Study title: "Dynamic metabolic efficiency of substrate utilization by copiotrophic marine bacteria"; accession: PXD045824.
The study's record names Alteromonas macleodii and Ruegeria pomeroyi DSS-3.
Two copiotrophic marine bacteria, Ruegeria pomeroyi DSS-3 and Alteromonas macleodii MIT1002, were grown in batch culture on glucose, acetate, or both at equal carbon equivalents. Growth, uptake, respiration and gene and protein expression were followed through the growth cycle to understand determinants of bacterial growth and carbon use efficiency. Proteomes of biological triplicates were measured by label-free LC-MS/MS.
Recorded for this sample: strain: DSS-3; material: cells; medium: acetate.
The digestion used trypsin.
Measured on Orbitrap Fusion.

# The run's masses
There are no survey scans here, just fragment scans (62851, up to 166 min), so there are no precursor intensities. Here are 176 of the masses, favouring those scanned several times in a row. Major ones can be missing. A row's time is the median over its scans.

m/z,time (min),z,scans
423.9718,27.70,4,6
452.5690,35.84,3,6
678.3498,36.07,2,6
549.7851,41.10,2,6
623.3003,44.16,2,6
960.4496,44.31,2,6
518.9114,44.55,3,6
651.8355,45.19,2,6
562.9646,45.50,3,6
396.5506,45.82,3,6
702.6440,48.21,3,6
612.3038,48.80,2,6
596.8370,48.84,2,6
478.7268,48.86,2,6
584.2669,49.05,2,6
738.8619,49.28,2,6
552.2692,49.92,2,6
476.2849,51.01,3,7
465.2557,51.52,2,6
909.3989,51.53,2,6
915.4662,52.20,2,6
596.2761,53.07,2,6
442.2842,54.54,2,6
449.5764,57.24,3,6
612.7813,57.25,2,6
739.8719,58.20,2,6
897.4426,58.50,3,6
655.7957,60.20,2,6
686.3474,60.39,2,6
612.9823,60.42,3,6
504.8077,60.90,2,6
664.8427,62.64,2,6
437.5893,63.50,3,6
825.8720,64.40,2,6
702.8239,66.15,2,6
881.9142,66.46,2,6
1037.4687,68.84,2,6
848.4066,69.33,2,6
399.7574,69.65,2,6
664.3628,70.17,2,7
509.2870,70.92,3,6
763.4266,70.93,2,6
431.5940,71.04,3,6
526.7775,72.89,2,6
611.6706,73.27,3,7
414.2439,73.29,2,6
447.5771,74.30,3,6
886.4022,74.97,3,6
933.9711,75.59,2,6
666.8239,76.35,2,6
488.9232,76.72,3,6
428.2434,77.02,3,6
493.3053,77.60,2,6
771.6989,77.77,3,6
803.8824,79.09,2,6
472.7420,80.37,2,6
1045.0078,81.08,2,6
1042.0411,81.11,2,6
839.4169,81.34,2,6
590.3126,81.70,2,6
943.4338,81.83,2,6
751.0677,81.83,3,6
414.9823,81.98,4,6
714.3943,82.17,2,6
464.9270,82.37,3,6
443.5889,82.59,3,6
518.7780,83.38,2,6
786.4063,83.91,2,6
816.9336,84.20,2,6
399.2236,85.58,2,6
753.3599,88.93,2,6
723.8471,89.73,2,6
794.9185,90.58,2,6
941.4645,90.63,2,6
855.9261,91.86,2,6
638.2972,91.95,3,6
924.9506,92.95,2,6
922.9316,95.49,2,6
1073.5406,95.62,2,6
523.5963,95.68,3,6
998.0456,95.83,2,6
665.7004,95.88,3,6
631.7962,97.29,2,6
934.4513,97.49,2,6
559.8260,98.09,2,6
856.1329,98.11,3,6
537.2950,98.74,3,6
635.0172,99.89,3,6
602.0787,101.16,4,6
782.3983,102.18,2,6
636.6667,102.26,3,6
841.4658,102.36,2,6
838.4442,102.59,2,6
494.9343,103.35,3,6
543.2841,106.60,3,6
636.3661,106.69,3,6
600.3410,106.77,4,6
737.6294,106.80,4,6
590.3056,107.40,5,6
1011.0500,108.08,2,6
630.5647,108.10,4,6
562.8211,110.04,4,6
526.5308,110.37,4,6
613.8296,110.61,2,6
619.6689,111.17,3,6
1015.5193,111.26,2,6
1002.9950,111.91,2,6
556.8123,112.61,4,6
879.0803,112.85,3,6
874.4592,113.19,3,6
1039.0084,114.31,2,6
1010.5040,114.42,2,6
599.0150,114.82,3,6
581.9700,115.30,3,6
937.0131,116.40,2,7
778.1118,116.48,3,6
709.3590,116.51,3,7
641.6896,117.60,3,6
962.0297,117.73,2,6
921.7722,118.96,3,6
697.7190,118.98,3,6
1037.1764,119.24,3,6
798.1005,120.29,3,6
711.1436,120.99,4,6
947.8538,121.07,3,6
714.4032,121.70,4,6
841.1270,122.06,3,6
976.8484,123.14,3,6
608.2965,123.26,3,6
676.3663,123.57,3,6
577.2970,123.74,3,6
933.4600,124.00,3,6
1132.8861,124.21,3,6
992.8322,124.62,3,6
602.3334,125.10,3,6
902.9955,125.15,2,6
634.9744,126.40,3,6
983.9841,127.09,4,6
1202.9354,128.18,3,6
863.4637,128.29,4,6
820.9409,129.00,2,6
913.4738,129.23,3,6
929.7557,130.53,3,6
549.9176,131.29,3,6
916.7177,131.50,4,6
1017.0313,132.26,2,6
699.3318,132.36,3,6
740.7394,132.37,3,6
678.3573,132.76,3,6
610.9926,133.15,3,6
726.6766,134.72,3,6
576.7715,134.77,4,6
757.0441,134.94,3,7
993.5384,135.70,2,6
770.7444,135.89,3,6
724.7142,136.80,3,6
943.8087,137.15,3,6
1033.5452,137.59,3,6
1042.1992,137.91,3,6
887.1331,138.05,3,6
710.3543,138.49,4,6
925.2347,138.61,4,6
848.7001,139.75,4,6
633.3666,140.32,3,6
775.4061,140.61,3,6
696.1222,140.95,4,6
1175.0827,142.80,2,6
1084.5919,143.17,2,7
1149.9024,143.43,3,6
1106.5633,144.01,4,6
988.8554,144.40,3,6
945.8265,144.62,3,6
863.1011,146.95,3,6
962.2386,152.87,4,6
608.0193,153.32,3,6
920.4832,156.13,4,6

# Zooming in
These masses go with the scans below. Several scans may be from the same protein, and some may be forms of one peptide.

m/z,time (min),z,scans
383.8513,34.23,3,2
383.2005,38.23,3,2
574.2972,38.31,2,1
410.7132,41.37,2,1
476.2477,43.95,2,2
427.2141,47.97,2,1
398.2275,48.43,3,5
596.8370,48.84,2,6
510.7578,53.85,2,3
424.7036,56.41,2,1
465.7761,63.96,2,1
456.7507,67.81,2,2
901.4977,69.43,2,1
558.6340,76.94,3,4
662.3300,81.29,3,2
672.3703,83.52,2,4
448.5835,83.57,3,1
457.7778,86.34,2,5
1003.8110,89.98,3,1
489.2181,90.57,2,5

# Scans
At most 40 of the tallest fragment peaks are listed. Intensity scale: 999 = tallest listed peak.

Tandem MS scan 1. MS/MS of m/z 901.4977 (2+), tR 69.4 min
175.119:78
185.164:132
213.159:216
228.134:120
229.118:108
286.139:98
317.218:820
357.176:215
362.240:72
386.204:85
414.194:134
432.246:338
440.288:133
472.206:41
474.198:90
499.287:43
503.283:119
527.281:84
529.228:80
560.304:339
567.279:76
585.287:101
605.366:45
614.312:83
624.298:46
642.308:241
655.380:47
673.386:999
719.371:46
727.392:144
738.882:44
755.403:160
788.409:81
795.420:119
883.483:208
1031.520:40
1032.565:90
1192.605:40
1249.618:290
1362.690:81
Likeliest peptide: IVLNIGC[Carbamidomethyl]GAEAVKDSKK, probability 99%
From: Large ribosomal subunit protein uL5 (rplE, Q5LW46)
Ion assignments:
362.240 → y_3
605.366 → y_5
1032.565 → y_10
1192.605 → y_11
1249.618 → y_12
1362.690 → y_13
738.882 → y_14++
795.420 → y_15++
213.159 → b_2
440.288 → b_4
755.403 → b_15-H2O++
185.164 → a_2

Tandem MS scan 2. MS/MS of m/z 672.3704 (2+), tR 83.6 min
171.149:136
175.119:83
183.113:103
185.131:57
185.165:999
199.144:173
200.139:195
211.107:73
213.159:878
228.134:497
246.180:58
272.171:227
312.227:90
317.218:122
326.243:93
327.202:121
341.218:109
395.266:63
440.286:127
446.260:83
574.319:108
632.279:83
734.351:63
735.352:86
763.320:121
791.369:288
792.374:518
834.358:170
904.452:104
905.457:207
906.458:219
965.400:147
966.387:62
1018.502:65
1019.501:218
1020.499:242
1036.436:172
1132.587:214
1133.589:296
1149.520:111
Compared with scan 1, the neutral mass is about 458.25 Da lighter. Shared peaks include that scan's b_2 and b_4. Shifted by that mass: scan 1's y_10 to 574.319 (y_6 here), y_11 to 734.351 (y_7 here), y_12 to 791.369 (y_8 here), y_13 to 904.452 (y_9 here).
Likeliest peptide: IVLNIGC[Carbamidomethyl]GAEAVK, probability 99%
From: Large ribosomal subunit protein uL5 (rplE, Q5LW46)
Ion assignments:
246.180 → y_2
317.218 → y_3
446.260 → y_4
574.319 → y_6
734.351 → y_7
791.369 → y_8
904.452 → y_9
1018.502 → y_10
213.159 → b_2
326.243 → b_3
440.286 → b_4
185.165 → a_2
327.202 → internal-VLN
341.218 → internal-LNI

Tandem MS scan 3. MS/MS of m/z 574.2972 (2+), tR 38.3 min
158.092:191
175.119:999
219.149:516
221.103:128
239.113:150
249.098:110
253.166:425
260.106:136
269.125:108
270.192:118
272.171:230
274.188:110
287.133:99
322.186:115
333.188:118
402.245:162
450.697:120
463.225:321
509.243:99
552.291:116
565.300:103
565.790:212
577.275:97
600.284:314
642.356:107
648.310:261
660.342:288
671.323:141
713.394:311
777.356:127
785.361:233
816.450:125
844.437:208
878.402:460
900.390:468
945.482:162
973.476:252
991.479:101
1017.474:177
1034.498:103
Likeliest peptide: IRTEAAAMER, probability 99%
From: Rubrerythrin diiron-binding domain-containing protein (SPO3842, Q5LLS9)
Ion assignments:
175.119 → y_1
577.275 → y_5
648.310 → y_6
777.356 → y_7
878.402 → y_8
1034.498 → y_9
270.192 → b_2
642.356 → b_6
713.394 → b_7
844.437 → b_8
973.476 → b_9
158.092 → y_1-NH3
287.133 → y_2-NH3
1017.474 → y_9-NH3
509.243 → y_9-NH3++
253.166 → b_2-NH3
945.482 → a_9

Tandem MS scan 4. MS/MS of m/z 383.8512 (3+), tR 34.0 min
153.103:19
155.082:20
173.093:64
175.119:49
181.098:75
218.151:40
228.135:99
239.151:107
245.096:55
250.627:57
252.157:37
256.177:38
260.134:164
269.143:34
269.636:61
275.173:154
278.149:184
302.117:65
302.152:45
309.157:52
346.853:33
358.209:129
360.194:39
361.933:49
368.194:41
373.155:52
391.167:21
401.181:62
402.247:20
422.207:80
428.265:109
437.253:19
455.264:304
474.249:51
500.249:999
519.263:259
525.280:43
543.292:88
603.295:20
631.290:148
Likeliest peptide: VREDMPM[Oxidation]GAK, probability 99%
From: Large ribosomal subunit protein uL5 (rplE, Q5LW46)
Ion assignments:
218.151 → y_2
275.173 → y_3
422.207 → y_4
519.263 → y_5
260.134 → y_5++
256.177 → b_2
500.249 → b_4
250.627 → b_4++
631.290 → b_5
358.209 → y_4-CH4SO
455.264 → y_5-CH4SO
228.135 → y_5-CH4SO++
239.151 → b_2-NH3
368.194 → b_3-NH3
603.295 → a_5
245.096 → internal-PM[Oxidation]
302.117 → internal-PM[Oxidation]G
373.155 → internal-PM[Oxidation]GA
401.181 → internal-RED

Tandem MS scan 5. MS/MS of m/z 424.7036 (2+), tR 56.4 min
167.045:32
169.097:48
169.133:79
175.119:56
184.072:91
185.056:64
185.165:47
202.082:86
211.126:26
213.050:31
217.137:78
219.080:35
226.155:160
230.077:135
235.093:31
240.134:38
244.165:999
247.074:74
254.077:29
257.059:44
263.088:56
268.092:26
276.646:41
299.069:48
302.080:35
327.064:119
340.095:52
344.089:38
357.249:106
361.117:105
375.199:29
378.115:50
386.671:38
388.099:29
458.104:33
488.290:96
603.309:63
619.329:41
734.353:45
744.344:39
Likeliest peptide: NDMMIPK, probability 99%
From: Large ribosomal subunit protein uL5 (rplE, Q5LW46)
Ion assignments:
244.165 → y_2
357.249 → y_3
488.290 → y_4
619.329 → y_5
734.353 → y_6
230.077 → b_2
361.117 → b_3
226.155 → y_2-H2O
213.050 → b_2-NH3
344.089 → b_3-NH3
202.082 → a_2
219.080 → internal-DM-CO
235.093 → internal-MM-CO
247.074 → internal-DM
263.088 → internal-MM
378.115 → internal-DMM

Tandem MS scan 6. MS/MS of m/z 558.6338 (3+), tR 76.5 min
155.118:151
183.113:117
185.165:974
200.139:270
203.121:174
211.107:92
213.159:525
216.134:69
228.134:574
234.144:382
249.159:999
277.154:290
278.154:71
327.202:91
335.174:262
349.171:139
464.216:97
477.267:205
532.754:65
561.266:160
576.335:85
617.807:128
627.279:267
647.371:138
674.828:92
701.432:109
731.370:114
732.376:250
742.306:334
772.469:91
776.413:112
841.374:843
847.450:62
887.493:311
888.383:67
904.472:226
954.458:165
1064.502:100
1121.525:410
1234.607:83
Relative to scan 1, the neutral mass is about 128.10 Da lighter. The peaks in common include that scan's b_2. Moved by the same mass: scan 1's y_3 to 234.144 (y_2 here), y_5 to 477.267 (y_4 here), y_10 to 904.472 (y_9 here), y_11 to 1064.502 (y_10 here), y_12 to 1121.525 (y_11 here).
Likeliest peptide: IVLNIGC[Carbamidomethyl]GAEAVKDSK, probability 99%
From: Large ribosomal subunit protein uL5 (rplE, Q5LW46)
Ion assignments:
234.144 → y_2
349.171 → y_3
477.267 → y_4
576.335 → y_5
647.371 → y_6
776.413 → y_7
847.450 → y_8
904.472 → y_9
1064.502 → y_10
532.754 → y_10++
1121.525 → y_11
561.266 → y_11++
1234.607 → y_12
617.807 → y_12++
674.828 → y_13++
731.370 → y_14++
213.159 → b_2
216.134 → y_2-H2O
185.165 → a_2
200.139 → internal-LN-CO
228.134 → internal-LN
327.202 → internal-VLN

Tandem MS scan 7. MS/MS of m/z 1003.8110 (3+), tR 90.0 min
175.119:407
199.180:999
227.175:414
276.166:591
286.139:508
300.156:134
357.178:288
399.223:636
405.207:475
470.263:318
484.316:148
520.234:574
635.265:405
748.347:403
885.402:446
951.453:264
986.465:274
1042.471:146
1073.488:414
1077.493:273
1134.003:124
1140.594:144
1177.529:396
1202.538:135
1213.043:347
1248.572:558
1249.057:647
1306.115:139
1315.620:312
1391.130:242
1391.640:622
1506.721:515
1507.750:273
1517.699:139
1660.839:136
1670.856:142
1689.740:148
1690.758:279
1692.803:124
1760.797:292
Likeliest peptide: LLGDLAAAEAGHQATASDLESTHLDDETR isolated at M+2, probability 99%
From: Rubrerythrin diiron-binding domain-containing protein (SPO3842, Q5LLS9)
Ion assignments:
175.119 → y_1
276.166 → y_2
405.207 → y_3
520.234 → y_4
635.265 → y_5
748.347 → y_6
885.402 → y_7
986.465 → y_8
1073.488 → y_9
1202.538 → y_10
1315.620 → y_11
1517.699 → y_13
1689.740 → y_15
1760.797 → y_16
1077.493 → y_20++
1177.529 → y_22++
1213.043 → y_23++
1248.572 → y_24++
1391.130 → y_27++
227.175 → b_2
399.223 → b_4
1692.803 → b_18
199.180 → a_2
286.139 → internal-LGD
300.156 → internal-DLA
357.178 → internal-GDLA
1391.640 → y_27++ iso1

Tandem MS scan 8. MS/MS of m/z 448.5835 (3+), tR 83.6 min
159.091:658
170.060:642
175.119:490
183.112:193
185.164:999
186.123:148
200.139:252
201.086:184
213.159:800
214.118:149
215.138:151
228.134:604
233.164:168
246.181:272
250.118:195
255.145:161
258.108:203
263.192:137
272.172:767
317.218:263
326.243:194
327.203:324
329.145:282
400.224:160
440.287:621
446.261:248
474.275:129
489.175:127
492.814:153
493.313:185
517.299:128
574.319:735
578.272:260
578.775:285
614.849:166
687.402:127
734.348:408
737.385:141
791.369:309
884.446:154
The same neutral mass as scan 2, in a different charge state and at about the same time. The peaks in common include scan 2's b_3, b_4, y_2, y_3, y_4, y_6, y_7 and y_8.
Likeliest peptide: IVLNIGC[Carbamidomethyl]GAEAVK, probability 99%
From: Large ribosomal subunit protein uL5 (rplE, Q5LW46)
Ion assignments:
246.181 → y_2
317.218 → y_3
446.261 → y_4
517.299 → y_5
574.319 → y_6
734.348 → y_7
791.369 → y_8
213.159 → b_2
326.243 → b_3
440.287 → b_4
185.164 → a_2
258.108 → internal-GAE
327.203 → internal-VLN
329.145 → internal-GAEA

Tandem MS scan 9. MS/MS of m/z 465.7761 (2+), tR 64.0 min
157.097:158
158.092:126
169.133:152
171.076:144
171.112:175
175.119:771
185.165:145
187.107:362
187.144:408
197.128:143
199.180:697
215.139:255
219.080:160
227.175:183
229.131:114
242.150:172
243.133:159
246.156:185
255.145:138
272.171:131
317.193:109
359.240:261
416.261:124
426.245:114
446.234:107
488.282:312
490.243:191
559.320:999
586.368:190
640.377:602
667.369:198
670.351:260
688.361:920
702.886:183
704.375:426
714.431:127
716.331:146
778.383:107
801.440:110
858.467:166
Likeliest peptide: LITIAM[Oxidation]PR, probability 98%
From: Large ribosomal subunit protein uL5 (rplE, Q5LW46)
Ion assignments:
175.119 → y_1
272.171 → y_2
490.243 → y_4
704.375 → y_6
227.175 → b_2
158.092 → y_1-NH3
255.145 → y_2-NH3
426.245 → y_4-CH4SO
640.377 → y_6-CH4SO
199.180 → a_2
Another precursor seems to contribute: AGLEAELAR, 2+, precursor 465.25. Ions: b_3 242.150, y_2 246.156, y_3 359.240, y_4 488.282, y_5 559.320, y_6 688.361, y_7 801.440, y_8 858.467

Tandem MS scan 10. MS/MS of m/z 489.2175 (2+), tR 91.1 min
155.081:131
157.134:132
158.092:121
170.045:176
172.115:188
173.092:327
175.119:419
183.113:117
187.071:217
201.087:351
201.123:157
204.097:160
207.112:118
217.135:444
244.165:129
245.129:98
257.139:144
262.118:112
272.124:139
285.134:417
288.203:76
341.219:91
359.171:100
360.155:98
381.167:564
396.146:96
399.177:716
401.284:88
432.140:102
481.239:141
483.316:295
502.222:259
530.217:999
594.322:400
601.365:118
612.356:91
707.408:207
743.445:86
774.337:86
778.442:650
Likeliest peptide: HFNMPFNA, probability 98%
From: Large ribosomal subunit protein uL5 (rplE, Q5LW46)
Ion assignments:
204.097 → y_2
285.134 → b_2
399.177 → b_3
530.217 → b_4
774.337 → b_6
187.071 → y_2-NH3
381.167 → b_3-H2O
257.139 → a_2
502.222 → a_4
359.171 → internal-PFN

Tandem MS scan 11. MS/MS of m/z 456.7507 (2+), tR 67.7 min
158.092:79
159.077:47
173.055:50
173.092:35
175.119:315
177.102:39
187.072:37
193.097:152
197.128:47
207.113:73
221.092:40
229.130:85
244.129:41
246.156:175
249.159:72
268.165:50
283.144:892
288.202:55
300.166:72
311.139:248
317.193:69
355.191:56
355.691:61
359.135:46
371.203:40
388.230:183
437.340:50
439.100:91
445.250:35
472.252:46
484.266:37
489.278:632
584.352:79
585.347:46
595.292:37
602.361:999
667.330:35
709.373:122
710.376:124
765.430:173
Likeliest peptide: FYLTAAAR, probability 99%
From: Rubrerythrin diiron-binding domain-containing protein (SPO3842, Q5LLS9)
Ion assignments:
175.119 → y_1
246.156 → y_2
317.193 → y_3
388.230 → y_4
489.278 → y_5
602.361 → y_6
765.430 → y_7
311.139 → b_2
158.092 → y_1-NH3
229.130 → y_2-NH3
300.166 → y_3-NH3
371.203 → y_4-NH3
472.252 → y_5-NH3
584.352 → y_6-H2O
283.144 → a_2
173.092 → internal-TA
244.129 → internal-TAA

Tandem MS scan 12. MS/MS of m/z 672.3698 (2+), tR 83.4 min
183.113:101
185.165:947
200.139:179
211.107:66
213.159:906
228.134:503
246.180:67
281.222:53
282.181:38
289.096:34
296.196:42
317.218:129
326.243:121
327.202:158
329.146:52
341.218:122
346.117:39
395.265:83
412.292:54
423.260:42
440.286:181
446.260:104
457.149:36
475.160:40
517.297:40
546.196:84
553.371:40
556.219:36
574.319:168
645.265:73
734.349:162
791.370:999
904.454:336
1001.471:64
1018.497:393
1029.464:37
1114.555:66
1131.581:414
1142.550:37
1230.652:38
Same precursor as scan 2 and at about the same time. Recurring here: scan 2's y_2, y_3, y_4, y_6, y_7, y_8, y_9 and y_10.
Likeliest peptide: IVLNIGC[Carbamidomethyl]GAEAVK, probability 99%
From: Large ribosomal subunit protein uL5 (rplE, Q5LW46)
Ion assignments:
246.180 → y_2
317.218 → y_3
446.260 → y_4
517.297 → y_5
574.319 → y_6
734.349 → y_7
791.370 → y_8
904.454 → y_9
1018.497 → y_10
1131.581 → y_11
1230.652 → y_12
213.159 → b_2
326.243 → b_3
440.286 → b_4
553.371 → b_5
1001.471 → y_10-NH3
1114.555 → y_11-NH3
423.260 → b_4-NH3
185.165 → a_2
412.292 → a_4
200.139 → internal-LN-CO
228.134 → internal-LN
289.096 → internal-C[Carbamidomethyl]GA
327.202 → internal-VLN
329.146 → internal-GAEA
341.218 → internal-LNI
346.117 → internal-GC[Carbamidomethyl]GA

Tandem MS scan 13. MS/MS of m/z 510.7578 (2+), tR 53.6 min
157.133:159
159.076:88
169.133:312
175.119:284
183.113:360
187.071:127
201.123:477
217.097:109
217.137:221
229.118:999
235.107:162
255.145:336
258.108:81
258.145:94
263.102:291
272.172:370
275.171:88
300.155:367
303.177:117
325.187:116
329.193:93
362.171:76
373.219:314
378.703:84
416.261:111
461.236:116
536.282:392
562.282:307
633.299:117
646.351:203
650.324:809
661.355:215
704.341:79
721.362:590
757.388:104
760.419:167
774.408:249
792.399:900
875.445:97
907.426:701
Likeliest peptide: LDAANYTPR, probability 99%
From: Large ribosomal subunit protein uL5 (rplE, Q5LW46)
Ion assignments:
175.119 → y_1
272.172 → y_2
373.219 → y_3
536.282 → y_4
650.324 → y_5
721.362 → y_6
792.399 → y_7
907.426 → y_8
229.118 → b_2
300.155 → b_3
255.145 → y_2-NH3
633.299 → y_5-NH3
704.341 → y_6-NH3
201.123 → a_2
159.076 → internal-DA-CO
187.071 → internal-DA
258.108 → internal-DAA
362.171 → internal-YTP

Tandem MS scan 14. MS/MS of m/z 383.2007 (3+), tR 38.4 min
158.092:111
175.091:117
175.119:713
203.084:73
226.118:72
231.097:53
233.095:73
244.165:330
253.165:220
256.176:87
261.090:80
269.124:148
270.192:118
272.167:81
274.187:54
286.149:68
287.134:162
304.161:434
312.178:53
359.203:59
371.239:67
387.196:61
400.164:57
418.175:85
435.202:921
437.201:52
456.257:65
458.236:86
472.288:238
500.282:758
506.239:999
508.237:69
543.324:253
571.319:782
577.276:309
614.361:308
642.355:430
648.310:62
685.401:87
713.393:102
Same neutral mass as scan 3, at another charge and at about the same time. The peaks in common include scan 3's b_2, b_6, b_7, y_1, y_5 and y_6.
Likeliest peptide: IRTEAAAMER, probability 99%
From: Rubrerythrin diiron-binding domain-containing protein (SPO3842, Q5LLS9)
Ion assignments:
175.119 → y_1
304.161 → y_2
435.202 → y_3
506.239 → y_4
577.276 → y_5
648.310 → y_6
270.192 → b_2
371.239 → b_3
500.282 → b_4
571.319 → b_5
642.355 → b_6
713.393 → b_7
158.092 → y_1-NH3
286.149 → y_2-H2O
287.134 → y_2-NH3
418.175 → y_3-NH3
253.165 → b_2-NH3
472.288 → a_4
543.324 → a_5
614.361 → a_6
685.401 → a_7
175.091 → internal-AM-CO
203.084 → internal-AM
231.097 → internal-TE
233.095 → internal-ME-CO
261.090 → internal-ME
387.196 → internal-RTE
458.236 → internal-RTEA

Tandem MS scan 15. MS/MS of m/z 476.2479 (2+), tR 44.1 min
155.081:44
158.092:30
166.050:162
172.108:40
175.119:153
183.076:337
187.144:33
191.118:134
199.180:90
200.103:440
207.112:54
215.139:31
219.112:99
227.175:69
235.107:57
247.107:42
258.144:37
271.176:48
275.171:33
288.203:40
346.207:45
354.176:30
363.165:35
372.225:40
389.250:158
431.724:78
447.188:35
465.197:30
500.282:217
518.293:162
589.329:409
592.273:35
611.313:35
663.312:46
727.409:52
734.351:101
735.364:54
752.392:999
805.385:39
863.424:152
Likeliest peptide: AQYAETIR, probability 99%
From: Large ribosomal subunit protein uL5 (rplE, Q5LW46)
Ion assignments:
175.119 → y_1
288.203 → y_2
389.250 → y_3
518.293 → y_4
589.329 → y_5
752.392 → y_6
200.103 → b_2
363.165 → b_3
158.092 → y_1-NH3
271.176 → y_2-NH3
372.225 → y_3-NH3
500.282 → y_4-H2O
735.364 → y_6-NH3
863.424 → y_7-NH3
431.724 → y_7-H2O++
183.076 → b_2-NH3
172.108 → a_2
187.144 → internal-TI-CO
207.112 → internal-YA-CO
215.139 → internal-TI
235.107 → internal-YA
465.197 → internal-YAET
Another precursor seems to contribute: FAAAMDAQK, 2+, precursor 476.73. Ions: b_2 219.112, y_2 275.171, y_3 346.207, y_5 592.273, y_6 663.312, y_7 734.351, y_8 805.385

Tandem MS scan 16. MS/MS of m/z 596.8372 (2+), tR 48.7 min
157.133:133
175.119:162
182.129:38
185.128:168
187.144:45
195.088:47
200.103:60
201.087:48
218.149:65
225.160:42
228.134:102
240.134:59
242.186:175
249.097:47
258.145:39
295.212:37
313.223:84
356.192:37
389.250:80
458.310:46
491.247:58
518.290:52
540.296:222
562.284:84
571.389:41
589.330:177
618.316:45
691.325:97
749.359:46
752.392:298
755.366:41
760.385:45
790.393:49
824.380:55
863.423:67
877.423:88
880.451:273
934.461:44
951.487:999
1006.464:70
Relative to scan 15, the neutral mass is about 241.18 Da heavier. Shared peaks include scan 15's y_1, y_3, y_4, y_5 and y_6.
Likeliest peptide: LKAQYAETIR, probability 99%
From: Large ribosomal subunit protein uL5 (rplE, Q5LW46)
Ion assignments:
175.119 → y_1
389.250 → y_3
518.290 → y_4
589.330 → y_5
752.392 → y_6
880.451 → y_7
951.487 → y_8
540.296 → y_9++
242.186 → b_2
313.223 → b_3
863.423 → y_7-NH3
934.461 → y_8-NH3
225.160 → b_2-NH3
295.212 → b_3-H2O
200.103 → internal-AQ
201.087 → internal-AE
Another precursor seems to contribute: LAESVEASADAK, 2+, precursor 595.80. Ions: b_2 185.128, y_2 218.149, y_5 491.247, y_6 562.284, y_7 691.325, y_8 790.393, y_9 877.423, y_10 1006.464

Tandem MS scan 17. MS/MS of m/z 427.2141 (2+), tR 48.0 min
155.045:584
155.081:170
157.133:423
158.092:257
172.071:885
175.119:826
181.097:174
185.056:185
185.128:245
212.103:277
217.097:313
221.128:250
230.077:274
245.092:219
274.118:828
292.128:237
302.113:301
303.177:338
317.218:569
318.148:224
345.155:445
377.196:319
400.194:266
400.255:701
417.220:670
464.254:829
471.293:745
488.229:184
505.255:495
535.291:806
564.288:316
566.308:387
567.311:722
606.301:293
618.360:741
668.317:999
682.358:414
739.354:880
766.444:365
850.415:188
Likeliest peptide: GNFAM[Oxidation]GIK, probability 99%
From: Large ribosomal subunit protein uL5 (rplE, Q5LW46)
Ion assignments:
317.218 → y_3
464.254 → y_4
535.291 → y_5
682.358 → y_6
172.071 → b_2
400.255 → y_4-CH4SO
471.293 → y_5-CH4SO
618.360 → y_6-CH4SO
155.045 → b_2-NH3
302.113 → b_3-NH3
318.148 → internal-M[Oxidation]GI
Another precursor seems to contribute: DNTPGGATFNGAR, 3+, precursor 426.53. Ions: y_1 175.119, b_2 230.077, y_3 303.177, y_4 417.220, y_5 564.288, y_9 850.415

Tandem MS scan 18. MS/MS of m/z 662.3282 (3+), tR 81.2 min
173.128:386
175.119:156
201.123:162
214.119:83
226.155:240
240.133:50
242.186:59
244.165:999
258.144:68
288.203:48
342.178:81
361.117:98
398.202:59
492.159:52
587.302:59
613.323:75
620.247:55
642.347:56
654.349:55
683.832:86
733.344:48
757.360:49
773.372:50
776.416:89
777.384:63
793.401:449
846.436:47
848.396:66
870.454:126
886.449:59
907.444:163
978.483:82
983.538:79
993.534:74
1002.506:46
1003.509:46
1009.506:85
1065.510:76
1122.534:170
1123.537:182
Likeliest peptide: AALKEEFGYKNDMMIPK, probability 90%
From: Large ribosomal subunit protein uL5 (rplE, Q5LW46)
Ion assignments:
244.165 → y_2
848.396 → y_7
642.347 → b_6
846.436 → b_8
1009.506 → b_9
683.832 → b_12++
226.155 → y_2-H2O
1122.534 → y_9-NH3
361.117 → internal-NDM
492.159 → internal-NDMM
1123.537 → y_9-NH3 iso1
Another precursor seems to contribute: SLGSANPYNMIR, 2+, precursor 661.83. Ions: y_1 175.119, b_2 201.123, b_3 258.144, y_2 288.203, y_6 793.401, y_7 907.444, y_8 978.483, y_9 1065.510

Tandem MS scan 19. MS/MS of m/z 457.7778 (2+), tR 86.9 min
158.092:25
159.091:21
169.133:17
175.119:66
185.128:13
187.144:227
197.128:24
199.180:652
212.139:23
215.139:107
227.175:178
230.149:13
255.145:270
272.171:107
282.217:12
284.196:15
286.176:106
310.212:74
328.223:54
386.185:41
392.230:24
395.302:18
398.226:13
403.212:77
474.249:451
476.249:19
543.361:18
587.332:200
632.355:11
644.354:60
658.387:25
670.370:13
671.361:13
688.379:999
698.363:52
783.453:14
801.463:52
Compared with scan 9, this peptide measures about 16.00 Da lighter. The peaks in common include that scan's b_2, y_1 and y_2. Moved by the same mass: that scan's y_4 to 474.249, y_6 to 688.379.
Likeliest peptide: LITIAMPR, probability 99%
From: Large ribosomal subunit protein uL5 (rplE, Q5LW46)
Ion assignments:
175.119 → y_1
272.171 → y_2
403.212 → y_3
474.249 → y_4
587.332 → y_5
688.379 → y_6
801.463 → y_7
227.175 → b_2
328.223 → b_3
158.092 → y_1-NH3
255.145 → y_2-NH3
386.185 → y_3-NH3
670.370 → y_6-H2O
783.453 → y_7-H2O
392.230 → y_7-H2O++
310.212 → b_3-H2O
199.180 → a_2
185.128 → internal-IA
187.144 → internal-IT-CO
197.128 → internal-IT-H2O
215.139 → internal-IT
286.176 → internal-TIA

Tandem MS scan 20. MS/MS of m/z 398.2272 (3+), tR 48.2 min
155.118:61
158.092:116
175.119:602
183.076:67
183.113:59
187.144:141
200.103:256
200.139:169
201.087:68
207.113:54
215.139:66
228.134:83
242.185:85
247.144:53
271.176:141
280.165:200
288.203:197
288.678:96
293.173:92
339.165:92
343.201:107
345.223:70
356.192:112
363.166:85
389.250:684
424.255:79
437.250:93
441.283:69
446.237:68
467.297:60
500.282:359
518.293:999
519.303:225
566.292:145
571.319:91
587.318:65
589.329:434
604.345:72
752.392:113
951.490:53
The same neutral mass as scan 16, in a different charge state. The peaks in common include that scan's b_2, y_1, y_3, y_4, y_5, y_6 and y_8.
Likeliest peptide: LKAQYAETIR, probability 99%
From: Large ribosomal subunit protein uL5 (rplE, Q5LW46)
Ion assignments:
175.119 → y_1
288.203 → y_2
389.250 → y_3
518.293 → y_4
589.329 → y_5
752.392 → y_6
951.490 → y_8
242.185 → b_2
441.283 → b_4
604.345 → b_5
158.092 → y_1-NH3
271.176 → y_2-NH3
500.282 → y_4-H2O
571.319 → y_5-H2O
424.255 → b_4-NH3
587.318 → b_5-NH3
183.076 → internal-AE-H2O
187.144 → internal-TI-CO
200.103 → internal-AQ
200.139 → internal-KA
201.087 → internal-AE
215.139 → internal-TI
363.166 → internal-AQY

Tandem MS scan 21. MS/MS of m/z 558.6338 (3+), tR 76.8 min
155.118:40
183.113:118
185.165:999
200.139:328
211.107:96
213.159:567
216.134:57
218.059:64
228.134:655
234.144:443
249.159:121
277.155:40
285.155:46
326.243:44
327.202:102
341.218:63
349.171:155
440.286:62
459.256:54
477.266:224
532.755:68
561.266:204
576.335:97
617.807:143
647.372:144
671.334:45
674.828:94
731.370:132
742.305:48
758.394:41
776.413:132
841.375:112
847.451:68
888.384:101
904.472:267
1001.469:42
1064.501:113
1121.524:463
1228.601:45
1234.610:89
The same precursor as scan 6 and at about the same time. The peaks in common include that scan's y_10, y_10++, y_11, y_11++, y_12, y_12++, y_13++ and y_14++.
Likeliest peptide: IVLNIGC[Carbamidomethyl]GAEAVKDSK, probability 99%
From: Large ribosomal subunit protein uL5 (rplE, Q5LW46)
Ion assignments:
234.144 → y_2
349.171 → y_3
477.266 → y_4
576.335 → y_5
647.372 → y_6
776.413 → y_7
847.451 → y_8
904.472 → y_9
1064.501 → y_10
532.755 → y_10++
1121.524 → y_11
561.266 → y_11++
1234.610 → y_12
617.807 → y_12++
674.828 → y_13++
731.370 → y_14++
213.159 → b_2
326.243 → b_3
440.286 → b_4
216.134 → y_2-H2O
459.256 → y_4-H2O
185.165 → a_2
200.139 → internal-LN-CO
218.059 → internal-GC[Carbamidomethyl]
228.134 → internal-LN
285.155 → internal-NIG
327.202 → internal-VLN
341.218 → internal-LNI

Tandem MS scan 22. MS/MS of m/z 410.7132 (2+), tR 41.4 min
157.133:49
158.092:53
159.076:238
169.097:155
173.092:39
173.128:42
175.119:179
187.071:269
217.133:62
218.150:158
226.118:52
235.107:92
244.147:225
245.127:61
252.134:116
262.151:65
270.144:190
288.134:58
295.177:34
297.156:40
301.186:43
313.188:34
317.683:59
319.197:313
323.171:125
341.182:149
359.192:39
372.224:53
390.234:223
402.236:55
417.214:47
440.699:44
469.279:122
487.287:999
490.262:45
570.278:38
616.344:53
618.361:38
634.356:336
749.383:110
Likeliest peptide: ADFPATAK, probability 99%
From: Rubrerythrin diiron-binding domain-containing protein (SPO3842, Q5LLS9)
Ion assignments:
218.150 → y_2
319.197 → y_3
390.234 → y_4
487.287 → y_5
244.147 → y_5++
634.356 → y_6
317.683 → y_6++
749.383 → y_7
187.071 → b_2
301.186 → y_3-H2O
372.224 → y_4-H2O
469.279 → y_5-H2O
616.344 → y_6-H2O
159.076 → a_2
169.097 → internal-PA
173.092 → internal-AT
217.133 → internal-FP-CO
245.127 → internal-FP
252.134 → internal-PAT-H2O
270.144 → internal-PAT
341.182 → internal-PATA
417.214 → internal-FPAT

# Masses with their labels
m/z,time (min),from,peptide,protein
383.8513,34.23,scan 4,VREDMPM[Oxidation]GAK,rplE
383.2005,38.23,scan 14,IRTEAAAMER,Rubrerythrin diiron-binding domain-containing protein (Q5LLS9)
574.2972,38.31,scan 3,IRTEAAAMER,Rubrerythrin diiron-binding domain-containing protein (Q5LLS9)
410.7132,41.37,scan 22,ADFPATAK,Rubrerythrin diiron-binding domain-containing protein (Q5LLS9)
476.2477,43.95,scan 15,AQYAETIR,rplE
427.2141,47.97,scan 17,GNFAM[Oxidation]GIK,rplE
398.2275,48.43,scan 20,LKAQYAETIR,rplE
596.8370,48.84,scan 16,LKAQYAETIR,rplE
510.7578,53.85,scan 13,LDAANYTPR,rplE
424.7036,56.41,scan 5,NDMMIPK,rplE
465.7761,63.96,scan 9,LITIAM[Oxidation]PR,rplE
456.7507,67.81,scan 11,FYLTAAAR,Rubrerythrin diiron-binding domain-containing protein (Q5LLS9)
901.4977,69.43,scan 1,IVLNIGC[Carbamidomethyl]GAEAVKDSKK,rplE
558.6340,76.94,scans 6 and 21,IVLNIGC[Carbamidomethyl]GAEAVKDSK,rplE
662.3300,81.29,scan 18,AALKEEFGYKNDMMIPK,rplE
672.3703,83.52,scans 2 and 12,IVLNIGC[Carbamidomethyl]GAEAVK,rplE
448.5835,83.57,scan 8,IVLNIGC[Carbamidomethyl]GAEAVK,rplE
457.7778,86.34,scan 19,LITIAMPR,rplE
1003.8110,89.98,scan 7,LLGDLAAAEAGHQATASDLESTHLDDETR isolated at M+2,Rubrerythrin diiron-binding domain-containing protein (Q5LLS9)
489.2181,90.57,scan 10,HFNMPFNA,rplE

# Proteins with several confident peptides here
- Scans 1, 2, 4, 5, 6, 8, 9, 10, 12, 13, 15, 16, 17, 18, 19, 20 and 21: 12 peptides of Large ribosomal subunit protein uL5 (rplE, Q5LW46). These scans cover residues 2-37, 41-57, 87-96, 111-118, 133-140 and 179-186 of its 186 residues.
- Scans 3, 7, 11, 14 and 22: 4 peptides of Rubrerythrin diiron-binding domain-containing protein (SPO3842, Q5LLS9). These scans cover residues 42-49, 105-114, 119-126 and 135-163 of its 324 residues.